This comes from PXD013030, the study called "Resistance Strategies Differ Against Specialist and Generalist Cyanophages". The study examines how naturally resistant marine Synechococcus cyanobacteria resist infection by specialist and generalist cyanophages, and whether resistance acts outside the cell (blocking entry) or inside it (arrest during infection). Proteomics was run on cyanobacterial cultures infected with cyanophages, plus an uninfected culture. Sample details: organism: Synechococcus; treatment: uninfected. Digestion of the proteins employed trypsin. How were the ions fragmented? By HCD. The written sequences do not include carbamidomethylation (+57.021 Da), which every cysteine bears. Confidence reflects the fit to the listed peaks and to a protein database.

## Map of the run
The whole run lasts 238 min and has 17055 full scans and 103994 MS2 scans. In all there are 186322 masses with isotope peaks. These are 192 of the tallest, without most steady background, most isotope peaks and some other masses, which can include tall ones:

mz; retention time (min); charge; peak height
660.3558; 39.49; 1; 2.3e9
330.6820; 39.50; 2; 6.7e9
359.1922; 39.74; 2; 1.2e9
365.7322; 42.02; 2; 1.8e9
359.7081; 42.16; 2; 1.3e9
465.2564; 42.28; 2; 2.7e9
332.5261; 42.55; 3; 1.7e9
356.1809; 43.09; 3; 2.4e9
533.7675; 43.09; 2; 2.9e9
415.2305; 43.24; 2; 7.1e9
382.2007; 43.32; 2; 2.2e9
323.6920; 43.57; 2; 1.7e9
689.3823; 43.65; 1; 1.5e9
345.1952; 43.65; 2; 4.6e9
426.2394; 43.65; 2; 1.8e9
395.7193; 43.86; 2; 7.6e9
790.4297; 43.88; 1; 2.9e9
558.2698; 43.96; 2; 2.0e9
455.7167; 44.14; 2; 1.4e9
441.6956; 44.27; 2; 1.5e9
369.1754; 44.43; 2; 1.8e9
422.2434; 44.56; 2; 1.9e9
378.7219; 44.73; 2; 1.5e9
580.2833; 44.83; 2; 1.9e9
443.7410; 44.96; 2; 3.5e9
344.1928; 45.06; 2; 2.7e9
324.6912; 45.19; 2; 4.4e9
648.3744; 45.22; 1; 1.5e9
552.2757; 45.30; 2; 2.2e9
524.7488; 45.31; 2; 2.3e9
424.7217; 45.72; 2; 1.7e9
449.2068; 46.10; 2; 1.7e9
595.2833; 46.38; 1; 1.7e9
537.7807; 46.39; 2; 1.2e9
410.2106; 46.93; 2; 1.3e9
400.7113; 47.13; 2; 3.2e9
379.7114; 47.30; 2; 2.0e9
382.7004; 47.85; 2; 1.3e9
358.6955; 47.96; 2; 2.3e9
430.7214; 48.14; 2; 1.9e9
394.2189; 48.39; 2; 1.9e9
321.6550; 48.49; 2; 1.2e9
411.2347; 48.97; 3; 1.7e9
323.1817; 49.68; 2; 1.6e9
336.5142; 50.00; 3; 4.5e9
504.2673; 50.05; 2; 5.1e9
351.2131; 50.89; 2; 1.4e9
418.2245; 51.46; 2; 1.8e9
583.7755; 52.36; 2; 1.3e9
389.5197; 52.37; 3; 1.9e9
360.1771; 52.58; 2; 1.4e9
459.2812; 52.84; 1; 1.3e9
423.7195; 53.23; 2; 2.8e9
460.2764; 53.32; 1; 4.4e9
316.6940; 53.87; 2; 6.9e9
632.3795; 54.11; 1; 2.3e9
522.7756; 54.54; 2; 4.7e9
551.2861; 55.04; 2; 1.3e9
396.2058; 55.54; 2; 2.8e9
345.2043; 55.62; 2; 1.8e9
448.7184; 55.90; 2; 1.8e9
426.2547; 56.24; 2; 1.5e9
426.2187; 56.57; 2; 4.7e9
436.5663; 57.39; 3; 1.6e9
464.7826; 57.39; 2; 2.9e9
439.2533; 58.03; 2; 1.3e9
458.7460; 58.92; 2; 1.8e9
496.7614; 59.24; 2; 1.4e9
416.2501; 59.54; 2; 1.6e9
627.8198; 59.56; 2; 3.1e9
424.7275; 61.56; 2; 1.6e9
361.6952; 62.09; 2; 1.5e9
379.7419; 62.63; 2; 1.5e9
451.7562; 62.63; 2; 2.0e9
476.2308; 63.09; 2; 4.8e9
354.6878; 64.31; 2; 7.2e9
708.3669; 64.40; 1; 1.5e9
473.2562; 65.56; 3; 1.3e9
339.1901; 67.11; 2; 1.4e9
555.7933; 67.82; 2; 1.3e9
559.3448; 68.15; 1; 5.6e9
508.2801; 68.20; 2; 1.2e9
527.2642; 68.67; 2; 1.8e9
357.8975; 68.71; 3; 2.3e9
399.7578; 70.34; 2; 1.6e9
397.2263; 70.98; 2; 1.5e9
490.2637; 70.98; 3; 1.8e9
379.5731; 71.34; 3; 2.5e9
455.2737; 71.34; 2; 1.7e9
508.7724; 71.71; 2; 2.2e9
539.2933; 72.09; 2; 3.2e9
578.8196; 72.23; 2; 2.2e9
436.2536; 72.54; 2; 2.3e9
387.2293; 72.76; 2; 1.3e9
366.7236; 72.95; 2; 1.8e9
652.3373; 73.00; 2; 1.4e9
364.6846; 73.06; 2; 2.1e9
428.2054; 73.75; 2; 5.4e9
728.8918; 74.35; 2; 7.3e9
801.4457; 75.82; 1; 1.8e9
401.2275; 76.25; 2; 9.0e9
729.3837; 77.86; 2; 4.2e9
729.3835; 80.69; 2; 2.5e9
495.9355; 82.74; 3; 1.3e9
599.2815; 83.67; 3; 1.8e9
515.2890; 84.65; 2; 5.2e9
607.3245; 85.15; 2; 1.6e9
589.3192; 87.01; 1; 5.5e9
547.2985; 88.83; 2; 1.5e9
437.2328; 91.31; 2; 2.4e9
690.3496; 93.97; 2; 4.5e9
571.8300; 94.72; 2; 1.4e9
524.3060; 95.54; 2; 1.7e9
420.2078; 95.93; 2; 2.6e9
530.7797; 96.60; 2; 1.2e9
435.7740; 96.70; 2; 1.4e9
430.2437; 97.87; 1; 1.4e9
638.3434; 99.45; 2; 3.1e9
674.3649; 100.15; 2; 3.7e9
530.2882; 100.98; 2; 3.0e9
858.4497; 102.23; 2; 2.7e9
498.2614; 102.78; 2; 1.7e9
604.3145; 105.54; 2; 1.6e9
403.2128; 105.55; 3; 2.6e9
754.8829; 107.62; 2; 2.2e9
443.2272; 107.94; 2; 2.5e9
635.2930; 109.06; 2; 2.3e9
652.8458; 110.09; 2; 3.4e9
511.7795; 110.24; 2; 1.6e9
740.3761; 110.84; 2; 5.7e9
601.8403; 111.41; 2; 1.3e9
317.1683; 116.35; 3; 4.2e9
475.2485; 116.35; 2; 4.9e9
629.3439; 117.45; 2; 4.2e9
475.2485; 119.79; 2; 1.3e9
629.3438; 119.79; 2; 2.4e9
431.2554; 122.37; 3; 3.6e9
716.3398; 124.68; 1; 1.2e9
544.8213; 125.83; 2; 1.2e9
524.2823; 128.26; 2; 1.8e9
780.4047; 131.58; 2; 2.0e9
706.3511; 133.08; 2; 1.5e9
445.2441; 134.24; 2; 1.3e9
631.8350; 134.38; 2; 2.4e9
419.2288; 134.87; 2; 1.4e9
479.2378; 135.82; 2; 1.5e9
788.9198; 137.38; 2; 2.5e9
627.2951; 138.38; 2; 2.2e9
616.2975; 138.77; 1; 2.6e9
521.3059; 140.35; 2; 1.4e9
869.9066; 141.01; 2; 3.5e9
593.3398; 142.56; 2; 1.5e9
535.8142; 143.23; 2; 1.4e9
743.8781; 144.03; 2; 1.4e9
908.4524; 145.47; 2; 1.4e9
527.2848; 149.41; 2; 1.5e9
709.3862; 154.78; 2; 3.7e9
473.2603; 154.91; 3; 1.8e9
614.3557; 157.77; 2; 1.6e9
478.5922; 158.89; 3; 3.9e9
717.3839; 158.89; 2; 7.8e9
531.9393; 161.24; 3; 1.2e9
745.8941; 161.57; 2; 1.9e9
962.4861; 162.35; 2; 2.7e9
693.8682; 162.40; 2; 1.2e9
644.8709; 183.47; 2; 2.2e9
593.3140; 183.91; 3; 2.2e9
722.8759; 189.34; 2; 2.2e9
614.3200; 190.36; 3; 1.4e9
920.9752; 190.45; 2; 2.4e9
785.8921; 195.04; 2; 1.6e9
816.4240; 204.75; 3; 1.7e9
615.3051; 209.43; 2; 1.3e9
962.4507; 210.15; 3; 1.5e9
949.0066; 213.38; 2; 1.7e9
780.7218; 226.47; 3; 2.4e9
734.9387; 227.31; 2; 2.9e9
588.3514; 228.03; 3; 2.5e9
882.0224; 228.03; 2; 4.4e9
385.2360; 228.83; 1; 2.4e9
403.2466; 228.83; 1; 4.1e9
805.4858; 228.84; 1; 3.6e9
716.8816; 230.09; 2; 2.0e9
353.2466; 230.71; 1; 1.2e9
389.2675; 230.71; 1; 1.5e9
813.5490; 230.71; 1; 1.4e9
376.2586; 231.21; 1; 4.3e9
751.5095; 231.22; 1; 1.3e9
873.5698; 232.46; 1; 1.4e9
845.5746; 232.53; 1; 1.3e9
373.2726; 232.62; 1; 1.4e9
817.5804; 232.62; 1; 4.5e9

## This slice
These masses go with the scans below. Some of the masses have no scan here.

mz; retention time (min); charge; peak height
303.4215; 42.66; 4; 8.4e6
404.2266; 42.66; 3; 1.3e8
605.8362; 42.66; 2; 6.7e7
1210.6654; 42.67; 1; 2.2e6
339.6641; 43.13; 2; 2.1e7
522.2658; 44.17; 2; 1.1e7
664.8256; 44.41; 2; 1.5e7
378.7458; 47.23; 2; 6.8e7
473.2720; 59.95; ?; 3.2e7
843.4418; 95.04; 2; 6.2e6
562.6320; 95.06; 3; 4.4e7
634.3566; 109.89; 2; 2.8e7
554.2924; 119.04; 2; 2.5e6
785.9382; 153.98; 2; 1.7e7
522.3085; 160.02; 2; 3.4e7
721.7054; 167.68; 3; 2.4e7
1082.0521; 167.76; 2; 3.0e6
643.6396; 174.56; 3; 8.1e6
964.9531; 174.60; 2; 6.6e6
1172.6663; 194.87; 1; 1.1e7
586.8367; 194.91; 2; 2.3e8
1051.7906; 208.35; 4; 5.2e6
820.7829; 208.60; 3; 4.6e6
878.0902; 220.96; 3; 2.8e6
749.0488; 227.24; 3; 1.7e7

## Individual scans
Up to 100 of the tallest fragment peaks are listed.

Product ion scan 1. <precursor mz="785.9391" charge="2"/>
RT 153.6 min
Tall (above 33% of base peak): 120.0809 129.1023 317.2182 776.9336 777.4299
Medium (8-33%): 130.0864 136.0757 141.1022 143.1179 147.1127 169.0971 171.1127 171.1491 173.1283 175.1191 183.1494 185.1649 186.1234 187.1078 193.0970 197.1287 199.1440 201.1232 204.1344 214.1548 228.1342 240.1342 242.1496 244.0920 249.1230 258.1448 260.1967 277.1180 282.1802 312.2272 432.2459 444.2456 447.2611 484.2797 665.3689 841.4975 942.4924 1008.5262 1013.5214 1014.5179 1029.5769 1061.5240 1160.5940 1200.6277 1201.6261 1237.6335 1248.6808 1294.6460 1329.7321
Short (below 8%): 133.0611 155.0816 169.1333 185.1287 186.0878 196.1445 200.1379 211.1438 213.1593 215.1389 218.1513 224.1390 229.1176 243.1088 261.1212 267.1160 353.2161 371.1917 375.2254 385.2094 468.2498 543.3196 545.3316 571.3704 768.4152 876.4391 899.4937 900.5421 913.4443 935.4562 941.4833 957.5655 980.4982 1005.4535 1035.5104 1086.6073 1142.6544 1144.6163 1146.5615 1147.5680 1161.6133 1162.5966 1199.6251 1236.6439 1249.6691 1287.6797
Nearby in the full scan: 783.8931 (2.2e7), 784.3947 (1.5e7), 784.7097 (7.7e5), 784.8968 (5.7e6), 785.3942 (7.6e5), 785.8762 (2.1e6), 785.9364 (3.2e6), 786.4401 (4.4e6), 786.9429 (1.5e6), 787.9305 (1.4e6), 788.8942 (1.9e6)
ID: none found

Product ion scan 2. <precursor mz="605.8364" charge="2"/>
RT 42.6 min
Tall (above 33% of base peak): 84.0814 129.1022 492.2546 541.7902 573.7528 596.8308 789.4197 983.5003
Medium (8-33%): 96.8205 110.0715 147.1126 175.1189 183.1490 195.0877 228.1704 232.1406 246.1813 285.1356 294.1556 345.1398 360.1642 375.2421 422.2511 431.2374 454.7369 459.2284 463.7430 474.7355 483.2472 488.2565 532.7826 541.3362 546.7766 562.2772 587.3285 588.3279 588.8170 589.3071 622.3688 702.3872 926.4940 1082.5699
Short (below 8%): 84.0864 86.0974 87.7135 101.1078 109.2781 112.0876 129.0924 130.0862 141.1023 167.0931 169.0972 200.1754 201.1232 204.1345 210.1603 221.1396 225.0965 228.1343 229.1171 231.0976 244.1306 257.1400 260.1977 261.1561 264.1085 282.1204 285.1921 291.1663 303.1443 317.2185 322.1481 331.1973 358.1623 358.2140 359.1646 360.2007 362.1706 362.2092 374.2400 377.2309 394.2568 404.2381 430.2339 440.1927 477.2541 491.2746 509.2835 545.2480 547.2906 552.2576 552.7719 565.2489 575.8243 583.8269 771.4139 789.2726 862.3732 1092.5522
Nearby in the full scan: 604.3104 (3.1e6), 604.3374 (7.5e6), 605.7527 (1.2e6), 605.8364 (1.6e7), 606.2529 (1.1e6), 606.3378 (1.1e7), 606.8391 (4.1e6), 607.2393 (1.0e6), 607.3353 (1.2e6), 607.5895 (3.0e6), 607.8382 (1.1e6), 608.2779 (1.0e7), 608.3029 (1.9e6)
ID: KVGHSLTQQGR
Probability: 99%
Peaks accounted for: immonium K-NH3 at 84.0814 | immonium L/I at 86.0974 | a1 at 101.1078 | immonium H at 110.0715 | immonium R-NH3 at 112.0876 | internal GH-CO at 167.0931 | y1 at 175.1189 | internal GH at 195.0877 | a2 at 200.1754 | internal SL at 201.1232 | b2-H2O at 210.1603 | internal HS at 225.0965 | b2 at 228.1704 | y2 at 232.1406 | internal GHS-H2O at 264.1085 | internal GHS at 282.1204 | b3 at 285.1921 | internal VGH at 294.1556 | y3 at 360.2007 | b7++ at 362.2092 | a4 at 394.2568 | b4-H2O at 404.2381 | b4 at 422.2511 | y8-H2O++ at 454.7369 | y8++ at 463.7430 | y9-H2O++ at 483.2472 | y4 at 488.2565 | b5-H2O at 491.2746 | y9++ at 492.2546 | b5 at 509.2835 | y10-H2O++ at 532.7826 | y10++ at 541.7902 | y5 at 589.3071 | p-H2O++ at 596.8308 | b6 at 622.3688 | y6 at 702.3872 | y7-H2O at 771.4139 | y7 at 789.4197 | y9 at 983.5003 | y10 at 1082.5699

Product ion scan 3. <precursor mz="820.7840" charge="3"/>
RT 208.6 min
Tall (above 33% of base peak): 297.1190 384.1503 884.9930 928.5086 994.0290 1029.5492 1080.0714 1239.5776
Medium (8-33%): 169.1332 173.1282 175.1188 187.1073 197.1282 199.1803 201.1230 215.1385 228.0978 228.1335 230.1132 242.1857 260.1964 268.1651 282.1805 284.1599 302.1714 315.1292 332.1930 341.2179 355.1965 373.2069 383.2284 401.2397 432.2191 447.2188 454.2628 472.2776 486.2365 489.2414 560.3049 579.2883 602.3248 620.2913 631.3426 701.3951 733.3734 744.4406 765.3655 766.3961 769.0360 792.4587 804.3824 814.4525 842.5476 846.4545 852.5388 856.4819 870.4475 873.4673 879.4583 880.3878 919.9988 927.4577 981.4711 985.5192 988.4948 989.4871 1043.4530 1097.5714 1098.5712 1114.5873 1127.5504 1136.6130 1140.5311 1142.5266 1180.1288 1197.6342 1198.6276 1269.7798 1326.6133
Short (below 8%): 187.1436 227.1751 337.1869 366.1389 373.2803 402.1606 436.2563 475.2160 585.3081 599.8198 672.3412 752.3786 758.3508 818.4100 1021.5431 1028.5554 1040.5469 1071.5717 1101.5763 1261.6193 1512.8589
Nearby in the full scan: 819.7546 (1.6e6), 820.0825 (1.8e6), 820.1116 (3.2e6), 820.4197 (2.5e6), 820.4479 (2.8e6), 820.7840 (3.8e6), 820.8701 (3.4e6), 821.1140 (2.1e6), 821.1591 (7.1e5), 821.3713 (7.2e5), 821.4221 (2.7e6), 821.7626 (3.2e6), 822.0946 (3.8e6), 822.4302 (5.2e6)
ID: VSLTAMSGQANEGELKELNLILK at M+2
Probability: 99%
Peaks accounted for: b2 at 187.1073 | y3++ at 187.1436 | y2-H2O at 242.1857 | y2 at 260.1964 | b3-H2O at 282.1805 | internal SLT-H2O at 284.1599 | internal ANE-H2O at 297.1190 | internal SLT at 302.1714 | internal ANE at 315.1292 | internal LNL at 341.2179 | internal SLTA at 373.2069 | y3 at 373.2803 | b4-H2O at 383.2284 | b4 at 401.2397 | b5-H2O at 454.2628 | b5 at 472.2776 | b6-H2O at 585.3081 | b7-H2O at 672.3412 | y14++ at 792.4587 | y15++ at 856.4819 | y16++ at 884.9930 | y17-NH3++ at 919.9988 | y17++ at 928.5086 | y18-NH3++ at 985.5192 | y18++ at 994.0290 | y19++ at 1029.5492 | y20++ at 1080.0714 | y21++ at 1136.6130 | y22++ at 1180.1288 | y11 at 1269.7798 | y13 at 1512.8589

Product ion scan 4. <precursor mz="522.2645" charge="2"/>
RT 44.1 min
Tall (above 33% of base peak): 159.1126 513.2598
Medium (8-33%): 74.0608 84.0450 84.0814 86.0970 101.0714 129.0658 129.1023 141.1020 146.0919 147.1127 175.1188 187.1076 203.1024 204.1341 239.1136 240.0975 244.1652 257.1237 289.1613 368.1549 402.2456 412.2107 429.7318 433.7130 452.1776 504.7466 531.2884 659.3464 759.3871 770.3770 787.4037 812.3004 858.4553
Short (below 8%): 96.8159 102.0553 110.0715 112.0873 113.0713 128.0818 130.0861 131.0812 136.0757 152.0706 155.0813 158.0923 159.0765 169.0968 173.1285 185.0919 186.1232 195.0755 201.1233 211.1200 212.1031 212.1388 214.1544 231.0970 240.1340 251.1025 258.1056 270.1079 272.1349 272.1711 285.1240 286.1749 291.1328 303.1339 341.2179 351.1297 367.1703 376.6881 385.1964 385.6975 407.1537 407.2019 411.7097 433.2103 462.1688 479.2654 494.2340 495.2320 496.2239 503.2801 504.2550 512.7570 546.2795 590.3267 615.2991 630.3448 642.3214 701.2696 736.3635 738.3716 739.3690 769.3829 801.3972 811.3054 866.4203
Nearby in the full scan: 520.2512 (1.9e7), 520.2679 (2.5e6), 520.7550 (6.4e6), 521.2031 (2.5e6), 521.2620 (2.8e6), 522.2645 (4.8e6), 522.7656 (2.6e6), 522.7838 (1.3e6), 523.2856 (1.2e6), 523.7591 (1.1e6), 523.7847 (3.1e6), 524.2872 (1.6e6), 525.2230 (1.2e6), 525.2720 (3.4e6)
ID: QQQQELNR
Probability: 99%
Peaks accounted for: immonium E-H2O at 84.0450 | immonium L/I at 86.0970 | a1 at 101.0714 | immonium E at 102.0553 | immonium R-NH3 at 112.0873 | y1-NH3 at 158.0923 | y1 at 175.1188 | b2-H2O at 239.1136 | b2-NH3 at 240.0975 | b2 at 257.1237 | y2-NH3 at 272.1349 | y2 at 289.1613 | b3-H2O at 367.1703 | b3-NH3 at 368.1549 | y6-H2O++ at 385.1964 | y3 at 402.2456 | b4-H2O at 495.2320 | p-H2O++ at 513.2598 | y4 at 531.2884 | y5-NH3 at 642.3214 | y5 at 659.3464 | y6-NH3 at 770.3770 | y6 at 787.4037

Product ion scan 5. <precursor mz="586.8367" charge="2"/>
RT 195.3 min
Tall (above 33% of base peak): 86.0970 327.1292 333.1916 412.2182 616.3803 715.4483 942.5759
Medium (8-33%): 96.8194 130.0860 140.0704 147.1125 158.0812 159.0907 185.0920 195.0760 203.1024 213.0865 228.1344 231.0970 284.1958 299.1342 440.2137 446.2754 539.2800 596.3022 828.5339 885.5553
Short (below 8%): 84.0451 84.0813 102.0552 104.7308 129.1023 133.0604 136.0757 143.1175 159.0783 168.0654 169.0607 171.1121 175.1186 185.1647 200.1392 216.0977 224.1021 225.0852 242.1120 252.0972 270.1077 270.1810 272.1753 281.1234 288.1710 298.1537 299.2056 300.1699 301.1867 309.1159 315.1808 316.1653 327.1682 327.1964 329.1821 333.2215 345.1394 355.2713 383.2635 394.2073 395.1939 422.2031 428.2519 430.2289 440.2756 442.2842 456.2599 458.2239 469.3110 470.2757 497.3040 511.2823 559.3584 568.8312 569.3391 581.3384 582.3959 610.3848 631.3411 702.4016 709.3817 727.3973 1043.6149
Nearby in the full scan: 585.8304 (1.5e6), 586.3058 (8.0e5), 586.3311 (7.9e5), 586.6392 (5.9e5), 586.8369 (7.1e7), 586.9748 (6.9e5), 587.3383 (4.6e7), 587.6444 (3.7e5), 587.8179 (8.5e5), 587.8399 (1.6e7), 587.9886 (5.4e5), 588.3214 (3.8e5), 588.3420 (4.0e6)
ID: ETGGLVGLIWK
Probability: 99%
Peaks accounted for: immonium E-H2O at 84.0451 | immonium K-NH3 at 84.0813 | immonium L/I at 86.0970 | a1 at 102.0552 | y1-H2O at 129.1023 | y1-NH3 at 130.0860 | internal GL-CO at 143.1175 | y1 at 147.1125 | immonium W at 159.0907 | internal GL at 171.1121 | a2 at 203.1024 | b2-H2O at 213.0865 | internal TGG at 216.0977 | internal GGL at 228.1344 | b2 at 231.0970 | b3-H2O at 270.1077 | internal GLV at 270.1810 | internal IW-CO at 272.1753 | internal GLI at 284.1958 | internal IW at 300.1699 | y2-H2O at 315.1808 | y2-NH3 at 316.1653 | b4-H2O at 327.1292 | internal TGGL at 329.1821 | y2 at 333.1916 | b4 at 345.1394 | internal LVGL at 383.2635 | a5 at 430.2289 | b5-H2O at 440.2137 | y3 at 446.2754 | b5 at 458.2239 | internal GLIW at 470.2757 | b6-H2O at 539.2800 | y4 at 559.3584 | b7-H2O at 596.3022 | y5 at 616.3803 | b8-H2O at 709.3817 | y6 at 715.4483 | b8 at 727.3973 | y7 at 828.5339 | y8 at 885.5553 | y9 at 942.5759 | y10 at 1043.6149

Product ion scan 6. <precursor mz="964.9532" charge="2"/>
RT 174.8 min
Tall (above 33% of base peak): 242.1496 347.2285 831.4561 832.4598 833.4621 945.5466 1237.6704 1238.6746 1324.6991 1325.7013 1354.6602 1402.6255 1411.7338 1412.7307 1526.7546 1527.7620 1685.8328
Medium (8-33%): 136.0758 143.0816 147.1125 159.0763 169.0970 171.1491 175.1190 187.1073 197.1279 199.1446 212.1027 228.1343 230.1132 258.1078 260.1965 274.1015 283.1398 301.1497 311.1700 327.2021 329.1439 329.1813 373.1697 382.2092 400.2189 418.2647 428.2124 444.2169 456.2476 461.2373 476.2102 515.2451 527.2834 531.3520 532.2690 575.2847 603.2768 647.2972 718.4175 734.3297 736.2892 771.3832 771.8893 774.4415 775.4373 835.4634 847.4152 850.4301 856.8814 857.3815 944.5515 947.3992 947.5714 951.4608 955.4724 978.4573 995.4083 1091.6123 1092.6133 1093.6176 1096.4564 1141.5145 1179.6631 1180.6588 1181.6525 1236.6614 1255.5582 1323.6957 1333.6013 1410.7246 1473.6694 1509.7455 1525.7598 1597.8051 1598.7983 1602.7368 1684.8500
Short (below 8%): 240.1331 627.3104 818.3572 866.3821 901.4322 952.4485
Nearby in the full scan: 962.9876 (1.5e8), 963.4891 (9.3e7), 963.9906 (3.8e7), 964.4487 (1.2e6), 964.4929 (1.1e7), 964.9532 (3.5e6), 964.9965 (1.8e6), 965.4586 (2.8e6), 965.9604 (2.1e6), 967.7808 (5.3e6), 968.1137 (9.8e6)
ID: VVQEAFNYMLSDAAQDK
Probability: 99%
Peaks accounted for: immonium Y at 136.0758 | y1 at 147.1125 | a2 at 171.1491 | b2 at 199.1446 | internal DAA at 258.1078 | internal SDA at 274.1015 | b3 at 327.2021 | internal QEA at 329.1439 | y3-NH3 at 373.1697 | internal VQEA at 428.2124 | y4-NH3 at 444.2169 | b4 at 456.2476 | y4 at 461.2373 | internal QEAF at 476.2102 | y5-NH3 at 515.2451 | b5 at 527.2834 | y5 at 532.2690 | y6 at 647.2972 | y7 at 734.3297 | y8 at 847.4152 | y15-H2O++ at 856.8814 | y15-NH3++ at 857.3815 | b8 at 951.4608 | y9 at 978.4573 | y10 at 1141.5145 | y11 at 1255.5582 | y12 at 1402.6255 | y13 at 1473.6694 | y14 at 1602.7368

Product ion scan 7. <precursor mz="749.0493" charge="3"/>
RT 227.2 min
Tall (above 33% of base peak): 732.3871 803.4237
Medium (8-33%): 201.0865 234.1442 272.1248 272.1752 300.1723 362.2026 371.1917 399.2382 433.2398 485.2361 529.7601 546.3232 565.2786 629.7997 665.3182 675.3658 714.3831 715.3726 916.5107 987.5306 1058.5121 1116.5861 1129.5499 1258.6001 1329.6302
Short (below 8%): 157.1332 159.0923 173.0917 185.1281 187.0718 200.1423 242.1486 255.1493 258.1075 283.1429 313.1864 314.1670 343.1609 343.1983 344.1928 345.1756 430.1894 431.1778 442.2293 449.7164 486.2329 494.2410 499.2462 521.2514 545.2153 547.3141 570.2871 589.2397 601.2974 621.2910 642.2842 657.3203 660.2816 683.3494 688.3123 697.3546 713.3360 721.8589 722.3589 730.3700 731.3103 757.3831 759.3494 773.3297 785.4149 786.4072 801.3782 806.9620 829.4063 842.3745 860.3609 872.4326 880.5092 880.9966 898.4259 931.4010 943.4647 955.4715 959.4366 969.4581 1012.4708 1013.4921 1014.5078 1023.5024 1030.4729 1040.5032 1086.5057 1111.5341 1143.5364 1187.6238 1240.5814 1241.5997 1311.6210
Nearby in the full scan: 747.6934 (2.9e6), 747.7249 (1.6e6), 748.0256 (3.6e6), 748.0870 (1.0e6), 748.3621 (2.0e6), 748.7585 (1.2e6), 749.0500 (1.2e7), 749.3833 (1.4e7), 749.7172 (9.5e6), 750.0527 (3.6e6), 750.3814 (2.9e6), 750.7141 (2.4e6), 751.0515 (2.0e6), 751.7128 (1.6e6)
ID: WLVSDLDSAAAEAIAGELAQSK
Probability: 99%
Peaks accounted for: internal AI-CO at 157.1332 | immonium W at 159.0923 | y3-NH3++ at 173.0917 | internal AI at 185.1281 | internal GE at 187.0718 | internal AE at 201.0865 | y2 at 234.1442 | internal IAG at 242.1486 | internal AGE at 258.1075 | internal AAE at 272.1248 | a2 at 272.1752 | b2 at 300.1723 | internal LAQ at 313.1864 | internal AAAE at 343.1609 | y3-H2O at 344.1928 | y3-NH3 at 345.1756 | y3 at 362.2026 | internal IAGE at 371.1917 | b3 at 399.2382 | internal SDLD at 431.1778 | y4 at 433.2398 | internal ELAQ at 442.2293 | y5 at 546.3232 | b5 at 601.2974 | y6 at 675.3658 | b6 at 714.3831 | y7 at 732.3871 | y16-H2O++ at 757.3831 | y8-H2O at 785.4149 | y8 at 803.4237 | b7 at 829.4063 | b8-H2O at 898.4259 | y9 at 916.5107 | b9-H2O at 969.4581 | b10-H2O at 1040.5032 | b10 at 1058.5121 | b11-H2O at 1111.5341 | y11 at 1116.5861 | b11 at 1129.5499 | y12 at 1187.6238 | b12-H2O at 1240.5814 | b12 at 1258.6001 | b13-H2O at 1311.6210 | b13 at 1329.6302

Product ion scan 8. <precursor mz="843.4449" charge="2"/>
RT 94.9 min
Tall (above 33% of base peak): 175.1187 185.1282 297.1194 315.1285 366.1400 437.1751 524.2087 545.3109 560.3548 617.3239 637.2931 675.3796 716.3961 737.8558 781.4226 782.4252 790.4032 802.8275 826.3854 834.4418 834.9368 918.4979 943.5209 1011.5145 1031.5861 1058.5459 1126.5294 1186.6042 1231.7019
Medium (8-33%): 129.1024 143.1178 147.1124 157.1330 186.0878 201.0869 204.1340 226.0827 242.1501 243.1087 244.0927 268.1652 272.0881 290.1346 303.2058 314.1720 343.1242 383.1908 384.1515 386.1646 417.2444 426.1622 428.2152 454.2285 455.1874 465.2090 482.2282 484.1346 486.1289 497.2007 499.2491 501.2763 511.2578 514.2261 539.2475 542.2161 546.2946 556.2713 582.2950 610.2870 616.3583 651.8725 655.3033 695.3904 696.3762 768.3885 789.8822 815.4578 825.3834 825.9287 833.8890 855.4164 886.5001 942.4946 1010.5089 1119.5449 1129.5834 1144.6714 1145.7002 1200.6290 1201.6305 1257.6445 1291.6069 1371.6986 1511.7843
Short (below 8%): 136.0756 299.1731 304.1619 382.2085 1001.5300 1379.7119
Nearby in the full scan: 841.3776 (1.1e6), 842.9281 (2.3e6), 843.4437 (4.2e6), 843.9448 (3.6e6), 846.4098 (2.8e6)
ID: (-17.03)-QGQSASLIKDDGSIKR
Probability: 99%
Peaks accounted for: y1 at 175.1187 | internal GQ at 186.0878 | b3 at 297.1194 | b4-H2O at 366.1400 | b4 at 384.1515 | b5-H2O at 437.1751 | b5 at 455.1874 | a6 at 514.2261 | b6-H2O at 524.2087 | b6 at 542.2161 | y5 at 560.3548 | y11++ at 616.3583 | b7-H2O at 637.2931 | y12++ at 651.8725 | b7 at 655.3033 | y6 at 675.3796 | y13++ at 695.3904 | b8 at 768.3885 | y7 at 790.4032 | p-H2O++ at 834.4418 | p-NH3++ at 834.9368 | y8 at 918.4979 | b10 at 1011.5145 | y9 at 1031.5861 | b11 at 1126.5294 | y10 at 1144.6714 | y11 at 1231.7019 | b15 at 1511.7843

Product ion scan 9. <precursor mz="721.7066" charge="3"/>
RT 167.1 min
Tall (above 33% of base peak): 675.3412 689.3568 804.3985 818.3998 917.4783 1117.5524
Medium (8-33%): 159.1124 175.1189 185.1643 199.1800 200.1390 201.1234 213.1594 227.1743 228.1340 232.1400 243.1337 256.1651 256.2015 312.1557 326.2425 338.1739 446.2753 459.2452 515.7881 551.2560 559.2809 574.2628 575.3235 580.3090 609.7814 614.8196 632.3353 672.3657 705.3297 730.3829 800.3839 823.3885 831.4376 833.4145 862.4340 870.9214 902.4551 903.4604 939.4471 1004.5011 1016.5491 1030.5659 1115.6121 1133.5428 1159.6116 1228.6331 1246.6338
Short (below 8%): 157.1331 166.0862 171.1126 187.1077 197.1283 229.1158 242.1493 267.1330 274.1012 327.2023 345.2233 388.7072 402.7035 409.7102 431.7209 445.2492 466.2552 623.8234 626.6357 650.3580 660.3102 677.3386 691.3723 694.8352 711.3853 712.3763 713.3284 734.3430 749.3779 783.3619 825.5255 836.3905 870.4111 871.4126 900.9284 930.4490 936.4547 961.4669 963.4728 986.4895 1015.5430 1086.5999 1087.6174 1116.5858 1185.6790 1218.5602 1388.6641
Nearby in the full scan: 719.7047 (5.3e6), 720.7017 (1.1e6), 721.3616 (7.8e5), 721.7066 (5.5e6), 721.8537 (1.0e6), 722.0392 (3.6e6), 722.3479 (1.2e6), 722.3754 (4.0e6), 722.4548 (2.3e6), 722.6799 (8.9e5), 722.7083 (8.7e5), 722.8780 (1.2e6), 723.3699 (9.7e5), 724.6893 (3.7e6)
ID: VGADHAPGVLLESVEGGETLGR
Probability: 99%
Peaks accounted for: internal SV-CO at 159.1124 | internal LG at 171.1126 | y1 at 175.1189 | internal VL-CO at 185.1643 | internal SV at 187.1077 | internal LL-CO at 199.1800 | a3 at 200.1390 | internal VE-CO at 201.1234 | internal VL at 213.1594 | internal LL at 227.1743 | b3 at 228.1340 | internal VE at 229.1158 | y2 at 232.1400 | internal LE at 243.1337 | internal VLL at 326.2425 | y3 at 345.2233 | b9++ at 402.7035 | y4 at 446.2753 | b10++ at 459.2452 | b11++ at 515.7881 | b6 at 551.2560 | b12++ at 580.3090 | b13-H2O++ at 614.8196 | b13++ at 623.8234 | y6 at 632.3353 | a8 at 677.3386 | y7 at 689.3568 | b8 at 705.3297 | y8-H2O at 800.3839 | b9 at 804.3985 | y8 at 818.3998 | b10 at 917.4783 | y10-H2O at 986.4895 | y10 at 1004.5011 | b11 at 1030.5659 | y11 at 1133.5428 | b12 at 1159.6116 | b13-H2O at 1228.6331 | b13 at 1246.6338

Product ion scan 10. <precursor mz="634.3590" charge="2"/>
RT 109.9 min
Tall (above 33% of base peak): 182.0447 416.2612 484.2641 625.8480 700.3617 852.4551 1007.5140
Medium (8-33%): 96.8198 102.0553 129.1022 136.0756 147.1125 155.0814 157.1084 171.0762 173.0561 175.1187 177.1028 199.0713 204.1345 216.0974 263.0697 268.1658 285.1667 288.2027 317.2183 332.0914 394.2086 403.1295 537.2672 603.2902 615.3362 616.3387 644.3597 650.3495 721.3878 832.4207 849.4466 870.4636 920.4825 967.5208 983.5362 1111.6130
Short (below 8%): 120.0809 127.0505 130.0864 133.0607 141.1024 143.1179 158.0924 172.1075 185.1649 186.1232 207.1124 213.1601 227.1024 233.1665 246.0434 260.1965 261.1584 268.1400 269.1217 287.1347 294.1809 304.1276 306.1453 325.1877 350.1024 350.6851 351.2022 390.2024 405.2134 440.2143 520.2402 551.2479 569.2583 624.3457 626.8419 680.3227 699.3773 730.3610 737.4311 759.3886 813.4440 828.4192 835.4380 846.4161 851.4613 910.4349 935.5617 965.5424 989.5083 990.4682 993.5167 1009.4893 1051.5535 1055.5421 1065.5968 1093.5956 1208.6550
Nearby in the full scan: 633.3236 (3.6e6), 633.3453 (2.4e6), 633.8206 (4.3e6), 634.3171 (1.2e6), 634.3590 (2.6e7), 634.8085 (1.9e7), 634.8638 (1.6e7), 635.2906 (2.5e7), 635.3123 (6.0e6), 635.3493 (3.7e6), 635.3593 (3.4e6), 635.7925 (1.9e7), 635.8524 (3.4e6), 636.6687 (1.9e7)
ID: RQPLELDLQR
Probability: 99%
Peaks accounted for: immonium E at 102.0553 | y1-H2O at 157.1084 | y1-NH3 at 158.0924 | y1 at 175.1187 | b2-NH3 at 268.1400 | b2 at 285.1667 | y3 at 416.2612 | b5 at 624.3457 | p-NH3++ at 625.8480 | b6 at 737.4311 | b7-NH3 at 835.4380 | b7 at 852.4551 | b8 at 965.5424 | a9 at 1065.5968 | b9 at 1093.5956 | y9 at 1111.6130
Likely interfering peptide: DM(+15.99)SAQALNEFK (2+), giving y1 at 147.1125 | b2 at 263.0697 | y2 at 294.1809 | b3 at 350.1024 | y4 at 537.2672 | y5 at 650.3495 | y6 at 721.3878 | y7 at 849.4466 | y8 at 920.4825 | y9 at 1007.5140

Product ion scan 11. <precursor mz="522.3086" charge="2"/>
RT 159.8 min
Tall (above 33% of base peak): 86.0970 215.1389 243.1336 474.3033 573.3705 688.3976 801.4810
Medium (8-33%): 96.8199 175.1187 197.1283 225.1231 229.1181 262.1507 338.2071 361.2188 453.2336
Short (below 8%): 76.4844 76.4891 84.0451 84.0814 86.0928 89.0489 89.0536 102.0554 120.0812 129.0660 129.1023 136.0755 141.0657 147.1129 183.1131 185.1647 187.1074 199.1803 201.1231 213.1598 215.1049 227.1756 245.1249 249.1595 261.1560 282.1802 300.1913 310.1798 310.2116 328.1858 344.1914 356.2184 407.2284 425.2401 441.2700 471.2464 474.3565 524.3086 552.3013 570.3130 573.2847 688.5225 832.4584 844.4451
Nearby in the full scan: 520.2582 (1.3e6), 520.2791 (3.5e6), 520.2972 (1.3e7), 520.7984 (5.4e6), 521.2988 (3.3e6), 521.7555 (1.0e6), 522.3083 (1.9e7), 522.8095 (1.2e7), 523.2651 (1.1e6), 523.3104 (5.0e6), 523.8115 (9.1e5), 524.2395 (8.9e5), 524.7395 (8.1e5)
ID: ELIDVLVSR
Probability: 99%
Peaks accounted for: immonium E-H2O at 84.0451 | immonium L/I at 86.0970 | a1 at 102.0554 | y1 at 175.1187 | internal VL-CO at 185.1647 | internal VS at 187.1074 | internal LI-CO at 199.1803 | internal ID-CO at 201.1231 | internal VL at 213.1598 | a2 at 215.1389 | b2-H2O at 225.1231 | internal LI at 227.1756 | internal ID at 229.1181 | b2 at 243.1336 | y2-NH3 at 245.1249 | y2 at 262.1507 | internal LVS-H2O at 282.1802 | internal LVS at 300.1913 | internal IDV at 328.1858 | b3-H2O at 338.2071 | y3-NH3 at 344.1914 | b3 at 356.2184 | y3 at 361.2188 | internal LIDV at 441.2700 | b4-H2O at 453.2336 | b4 at 471.2464 | y4 at 474.3033 | b5-H2O at 552.3013 | b5 at 570.3130 | y5 at 573.3705 | y6 at 688.3976 | y7 at 801.4810

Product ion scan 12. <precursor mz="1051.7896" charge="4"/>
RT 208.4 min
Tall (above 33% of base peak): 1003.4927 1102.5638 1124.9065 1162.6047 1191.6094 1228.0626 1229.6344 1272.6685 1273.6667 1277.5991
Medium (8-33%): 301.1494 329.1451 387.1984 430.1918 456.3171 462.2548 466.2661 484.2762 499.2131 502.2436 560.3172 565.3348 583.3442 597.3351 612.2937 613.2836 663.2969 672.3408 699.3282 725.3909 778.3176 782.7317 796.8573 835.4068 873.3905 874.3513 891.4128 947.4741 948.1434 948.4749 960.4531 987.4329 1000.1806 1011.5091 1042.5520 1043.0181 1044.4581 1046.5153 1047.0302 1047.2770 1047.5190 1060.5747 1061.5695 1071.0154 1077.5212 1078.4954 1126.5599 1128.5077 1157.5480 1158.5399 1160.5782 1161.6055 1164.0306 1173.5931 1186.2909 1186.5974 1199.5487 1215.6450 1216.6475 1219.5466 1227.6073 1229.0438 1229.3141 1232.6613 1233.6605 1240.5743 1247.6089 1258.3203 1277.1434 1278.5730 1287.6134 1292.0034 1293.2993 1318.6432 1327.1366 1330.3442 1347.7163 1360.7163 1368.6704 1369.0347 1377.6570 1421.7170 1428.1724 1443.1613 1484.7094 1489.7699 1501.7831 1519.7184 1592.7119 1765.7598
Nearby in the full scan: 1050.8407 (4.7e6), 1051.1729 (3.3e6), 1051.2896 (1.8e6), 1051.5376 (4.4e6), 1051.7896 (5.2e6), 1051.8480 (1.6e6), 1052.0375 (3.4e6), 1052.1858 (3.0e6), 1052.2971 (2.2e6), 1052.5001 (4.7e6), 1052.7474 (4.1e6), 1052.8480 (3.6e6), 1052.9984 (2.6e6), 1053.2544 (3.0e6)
ID: VDNTSLSIFNLRPGVDQPQVQIECLNSTTHLQPLPDR at M+2
Probability: 90%
Peaks accounted for: a3 at 301.1494 | b3 at 329.1451 | y3 at 387.1984 | b4 at 430.1918 | b5-H2O at 499.2131 | y5 at 597.3351 | b6-H2O at 612.2937 | b6-NH3 at 613.2836 | b12-NH3++ at 672.3408 | b7-H2O at 699.3282 | y6 at 725.3909 | y20+++ at 782.7317 | y16++ at 947.4741 | y25+++ at 948.1434 | y25+++ iso1 at 948.4749 | b9-NH3 at 960.4531 | y26+++ at 1000.1806 | y17++ at 1011.5091 | p-NH3++++ at 1047.0302 | p-NH3++++ iso1 at 1047.2770 | p-NH3++++ iso2 at 1047.5190 | y29+++ at 1124.9065 | y30+++ at 1162.6047 | y20++ at 1173.5931 | b11-H2O at 1186.5974 | y31+++ at 1191.6094 | y32+++ at 1229.3141 | y33+++ at 1258.3203 | b34+++ at 1272.6685 | y34+++ at 1292.0034 | b12 at 1360.7163 | y25++ at 1421.7170

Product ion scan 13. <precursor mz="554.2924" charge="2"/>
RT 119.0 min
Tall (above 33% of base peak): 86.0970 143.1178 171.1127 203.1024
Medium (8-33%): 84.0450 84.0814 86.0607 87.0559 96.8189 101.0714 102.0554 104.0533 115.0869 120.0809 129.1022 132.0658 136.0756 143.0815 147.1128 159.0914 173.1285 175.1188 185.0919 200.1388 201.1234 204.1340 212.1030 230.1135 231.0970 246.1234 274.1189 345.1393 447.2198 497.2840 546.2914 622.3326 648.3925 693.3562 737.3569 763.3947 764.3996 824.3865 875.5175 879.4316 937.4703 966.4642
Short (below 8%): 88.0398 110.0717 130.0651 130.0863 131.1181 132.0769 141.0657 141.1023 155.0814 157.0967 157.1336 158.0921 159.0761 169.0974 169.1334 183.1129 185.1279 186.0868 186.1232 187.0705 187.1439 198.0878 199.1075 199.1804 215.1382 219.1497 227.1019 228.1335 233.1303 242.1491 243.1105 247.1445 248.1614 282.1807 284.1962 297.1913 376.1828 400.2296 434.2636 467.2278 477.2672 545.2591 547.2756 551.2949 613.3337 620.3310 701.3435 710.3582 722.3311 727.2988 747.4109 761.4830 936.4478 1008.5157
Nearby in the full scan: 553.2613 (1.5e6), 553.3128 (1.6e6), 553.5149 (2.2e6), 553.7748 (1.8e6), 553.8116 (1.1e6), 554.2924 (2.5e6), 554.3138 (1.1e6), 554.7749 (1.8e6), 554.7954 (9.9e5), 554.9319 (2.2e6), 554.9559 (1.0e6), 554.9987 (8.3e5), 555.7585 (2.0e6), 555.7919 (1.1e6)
ID: VALSDAFQTR
Probability: 99%
Peaks accounted for: immonium Q-NH3 at 84.0450 | immonium L/I at 86.0970 | immonium D at 88.0398 | immonium Q at 101.0714 | immonium F at 120.0809 | a2 at 143.1178 | y1-NH3 at 158.0921 | b2 at 171.1127 | y1 at 175.1188 | b3 at 284.1962 | y4 at 551.2949 | y5 at 622.3326 | y6 at 737.3569 | y7 at 824.3865 | y8 at 937.4703 | y9 at 1008.5157

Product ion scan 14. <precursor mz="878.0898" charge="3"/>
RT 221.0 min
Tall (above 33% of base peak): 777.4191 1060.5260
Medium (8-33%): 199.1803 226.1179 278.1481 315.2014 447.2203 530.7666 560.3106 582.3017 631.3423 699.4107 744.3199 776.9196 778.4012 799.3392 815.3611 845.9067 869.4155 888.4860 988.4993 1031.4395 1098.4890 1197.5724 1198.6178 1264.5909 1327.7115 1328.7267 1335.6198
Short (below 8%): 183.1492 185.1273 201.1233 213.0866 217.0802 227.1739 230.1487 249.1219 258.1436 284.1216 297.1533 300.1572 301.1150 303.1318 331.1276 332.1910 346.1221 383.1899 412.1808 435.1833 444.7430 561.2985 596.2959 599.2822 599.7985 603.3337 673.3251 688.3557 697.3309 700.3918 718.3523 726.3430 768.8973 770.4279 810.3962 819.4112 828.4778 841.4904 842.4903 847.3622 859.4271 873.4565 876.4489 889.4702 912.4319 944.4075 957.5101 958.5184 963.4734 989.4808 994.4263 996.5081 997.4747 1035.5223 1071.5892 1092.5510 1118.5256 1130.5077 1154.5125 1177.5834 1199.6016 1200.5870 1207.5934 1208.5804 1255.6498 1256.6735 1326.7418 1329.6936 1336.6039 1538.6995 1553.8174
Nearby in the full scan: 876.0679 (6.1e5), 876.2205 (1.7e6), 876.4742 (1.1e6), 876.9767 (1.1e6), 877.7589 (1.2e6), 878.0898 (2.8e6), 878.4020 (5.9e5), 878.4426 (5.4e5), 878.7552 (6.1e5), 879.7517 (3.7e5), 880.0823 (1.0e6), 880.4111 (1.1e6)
ID: TEDPDQIIADVVAGM(+15.99)PSGTDLSVER at M+1
Probability: 90%
Peaks accounted for: b2-H2O at 213.0866 | b3 at 346.1221 | y10++ at 530.7666 | b7 at 799.3392 | y7 at 819.4112 | y8-NH3 at 859.4271 | y8 at 876.4489 | b8 at 912.4319 | y9 at 963.4734 | y10 at 1060.5260 | b10 at 1098.4890 | b11 at 1197.5724 | y12-CH4SO at 1200.5870 | y12 at 1264.5909 | y13 at 1335.6198

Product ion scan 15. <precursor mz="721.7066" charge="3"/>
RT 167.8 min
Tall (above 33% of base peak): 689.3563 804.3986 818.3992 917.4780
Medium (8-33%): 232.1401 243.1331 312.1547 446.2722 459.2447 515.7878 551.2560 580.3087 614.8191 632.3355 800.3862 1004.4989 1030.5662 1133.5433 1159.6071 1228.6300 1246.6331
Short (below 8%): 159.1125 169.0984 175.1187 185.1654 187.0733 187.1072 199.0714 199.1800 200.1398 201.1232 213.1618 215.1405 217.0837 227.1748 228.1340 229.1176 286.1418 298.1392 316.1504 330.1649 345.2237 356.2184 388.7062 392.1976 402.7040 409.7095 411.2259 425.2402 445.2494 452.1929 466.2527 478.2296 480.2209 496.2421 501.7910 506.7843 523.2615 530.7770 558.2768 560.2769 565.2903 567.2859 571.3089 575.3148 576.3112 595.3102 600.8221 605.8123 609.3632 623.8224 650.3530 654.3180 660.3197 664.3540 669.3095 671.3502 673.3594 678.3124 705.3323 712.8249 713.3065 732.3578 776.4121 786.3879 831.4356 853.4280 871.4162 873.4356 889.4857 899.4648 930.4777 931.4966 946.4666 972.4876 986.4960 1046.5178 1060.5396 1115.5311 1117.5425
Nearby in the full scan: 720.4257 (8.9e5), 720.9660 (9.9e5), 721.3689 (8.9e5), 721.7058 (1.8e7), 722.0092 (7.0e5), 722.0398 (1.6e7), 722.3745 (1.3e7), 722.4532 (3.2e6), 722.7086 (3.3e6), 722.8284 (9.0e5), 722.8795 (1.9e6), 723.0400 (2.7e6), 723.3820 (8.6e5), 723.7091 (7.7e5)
The same precursor as scan 9. The peaks in common include that scan's y2, y3, y4, y6, y7, y8, y10 and y11.
ID: VGADHAPGVLLESVEGGETLGR
Probability: 99%
Peaks accounted for: internal SV-CO at 159.1125 | internal AP at 169.0984 | y1 at 175.1187 | internal VL-CO at 185.1654 | internal SV at 187.1072 | internal ES-H2O at 199.0714 | internal LL-CO at 199.1800 | a3 at 200.1398 | internal VE-CO at 201.1232 | internal VL at 213.1618 | internal TL at 215.1405 | internal ES at 217.0837 | internal LL at 227.1748 | b3 at 228.1340 | internal VE at 229.1176 | y2 at 232.1401 | internal LE at 243.1331 | internal VEG at 286.1418 | internal ESV-H2O at 298.1392 | internal LES-H2O at 312.1547 | internal ESV at 316.1504 | internal LES at 330.1649 | y3 at 345.2237 | internal LLE at 356.2184 | b9++ at 402.7040 | y4 at 446.2722 | b10++ at 459.2447 | b5 at 480.2209 | b11-H2O++ at 506.7843 | b11++ at 515.7878 | a6 at 523.2615 | b6 at 551.2560 | b12-H2O++ at 571.3089 | y5 at 575.3148 | b12++ at 580.3087 | internal PGVLLE at 609.3632 | b13-H2O++ at 614.8191 | b13++ at 623.8224 | y6 at 632.3355 | b14-H2O++ at 664.3540 | y7-H2O at 671.3502 | b14++ at 673.3594 | y7 at 689.3563 | b8 at 705.3323 | b9-H2O at 786.3879 | y8-H2O at 800.3862 | b9 at 804.3986 | y8 at 818.3992 | a10 at 889.4857 | b10-H2O at 899.4648 | b10 at 917.4780 | y10-H2O at 986.4960 | y10 at 1004.4989 | b11 at 1030.5662 | y11-H2O at 1115.5311 | y11 at 1133.5433 | b12 at 1159.6071 | b13-H2O at 1228.6300 | b13 at 1246.6331

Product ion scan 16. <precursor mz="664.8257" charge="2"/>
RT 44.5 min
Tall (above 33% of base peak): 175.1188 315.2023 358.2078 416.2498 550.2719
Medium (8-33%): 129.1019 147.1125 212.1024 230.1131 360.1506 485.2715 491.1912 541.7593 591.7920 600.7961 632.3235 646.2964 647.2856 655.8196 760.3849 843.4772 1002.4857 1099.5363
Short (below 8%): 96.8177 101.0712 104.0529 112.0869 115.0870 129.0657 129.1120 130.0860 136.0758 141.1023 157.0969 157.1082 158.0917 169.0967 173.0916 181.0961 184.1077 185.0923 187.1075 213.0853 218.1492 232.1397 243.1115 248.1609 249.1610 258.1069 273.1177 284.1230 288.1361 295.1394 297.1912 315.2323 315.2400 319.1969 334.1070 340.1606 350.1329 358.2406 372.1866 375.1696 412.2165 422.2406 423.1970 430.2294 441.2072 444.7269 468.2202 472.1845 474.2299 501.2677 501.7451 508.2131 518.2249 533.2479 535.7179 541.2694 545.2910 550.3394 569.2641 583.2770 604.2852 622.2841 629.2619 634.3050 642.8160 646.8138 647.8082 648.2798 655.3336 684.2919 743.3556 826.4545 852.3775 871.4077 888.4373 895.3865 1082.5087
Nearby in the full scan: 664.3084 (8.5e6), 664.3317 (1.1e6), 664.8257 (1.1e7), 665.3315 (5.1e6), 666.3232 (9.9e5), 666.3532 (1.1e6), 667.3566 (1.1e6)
ID: GATPNQQSEPATK
Probability: 99%
Peaks accounted for: a2 at 101.0712 | b2 at 129.0657 | y1-H2O at 129.1019 | y1-NH3 at 130.0860 | internal PA-CO at 141.1023 | y1 at 147.1125 | internal PA at 169.0967 | internal AT at 173.0916 | b3-H2O at 212.1024 | b3 at 230.1131 | y2 at 248.1609 | y3 at 319.1969 | internal PNQ at 340.1606 | y4 at 416.2498 | b5-H2O at 423.1970 | b5 at 441.2072 | y8++ at 444.7269 | internal PNQQ at 468.2202 | y9++ at 501.7451 | y10-H2O++ at 541.2694 | y10-NH3++ at 541.7593 | y5 at 545.2910 | y10++ at 550.2719 | b6 at 569.2641 | y11-H2O++ at 591.7920 | y11++ at 600.7961 | y6 at 632.3235 | p-H2O++ at 655.8196 | internal PNQQSE at 684.2919 | y7-NH3 at 743.3556 | y7 at 760.3849 | y8-NH3 at 871.4077 | y8 at 888.4373 | b9-H2O at 895.3865 | y9 at 1002.4857 | y10-NH3 at 1082.5087 | y10 at 1099.5363

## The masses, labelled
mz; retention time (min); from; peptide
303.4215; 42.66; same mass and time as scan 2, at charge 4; KVGHSLTQQGR
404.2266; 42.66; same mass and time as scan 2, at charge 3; KVGHSLTQQGR
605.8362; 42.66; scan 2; KVGHSLTQQGR
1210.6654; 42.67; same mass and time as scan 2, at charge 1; KVGHSLTQQGR
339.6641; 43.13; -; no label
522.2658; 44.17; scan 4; QQQQELNR
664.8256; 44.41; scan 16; GATPNQQSEPATK
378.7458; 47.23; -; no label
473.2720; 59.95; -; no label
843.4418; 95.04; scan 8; (-17.03)-QGQSASLIKDDGSIKR
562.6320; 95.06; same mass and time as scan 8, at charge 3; (-17.03)-QGQSASLIKDDGSIKR
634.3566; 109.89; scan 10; RQPLELDLQR
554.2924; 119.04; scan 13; VALSDAFQTR
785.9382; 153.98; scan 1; no label
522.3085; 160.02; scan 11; ELIDVLVSR
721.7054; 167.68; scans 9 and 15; VGADHAPGVLLESVEGGETLGR
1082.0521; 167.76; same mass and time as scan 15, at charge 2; VGADHAPGVLLESVEGGETLGR
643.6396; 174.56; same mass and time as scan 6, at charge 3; VVQEAFNYMLSDAAQDK
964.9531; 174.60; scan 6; VVQEAFNYMLSDAAQDK
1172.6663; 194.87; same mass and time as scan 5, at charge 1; ETGGLVGLIWK
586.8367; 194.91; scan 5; ETGGLVGLIWK
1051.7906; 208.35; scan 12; VDNTSLSIFNLRPGVDQPQVQIECLNSTTHLQPLPDR at M+2
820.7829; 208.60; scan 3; VSLTAMSGQANEGELKELNLILK at M+2
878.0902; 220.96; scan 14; TEDPDQIIADVVAGM(+15.99)PSGTDLSVER at M+1
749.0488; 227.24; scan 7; WLVSDLDSAAAEAIAGELAQSK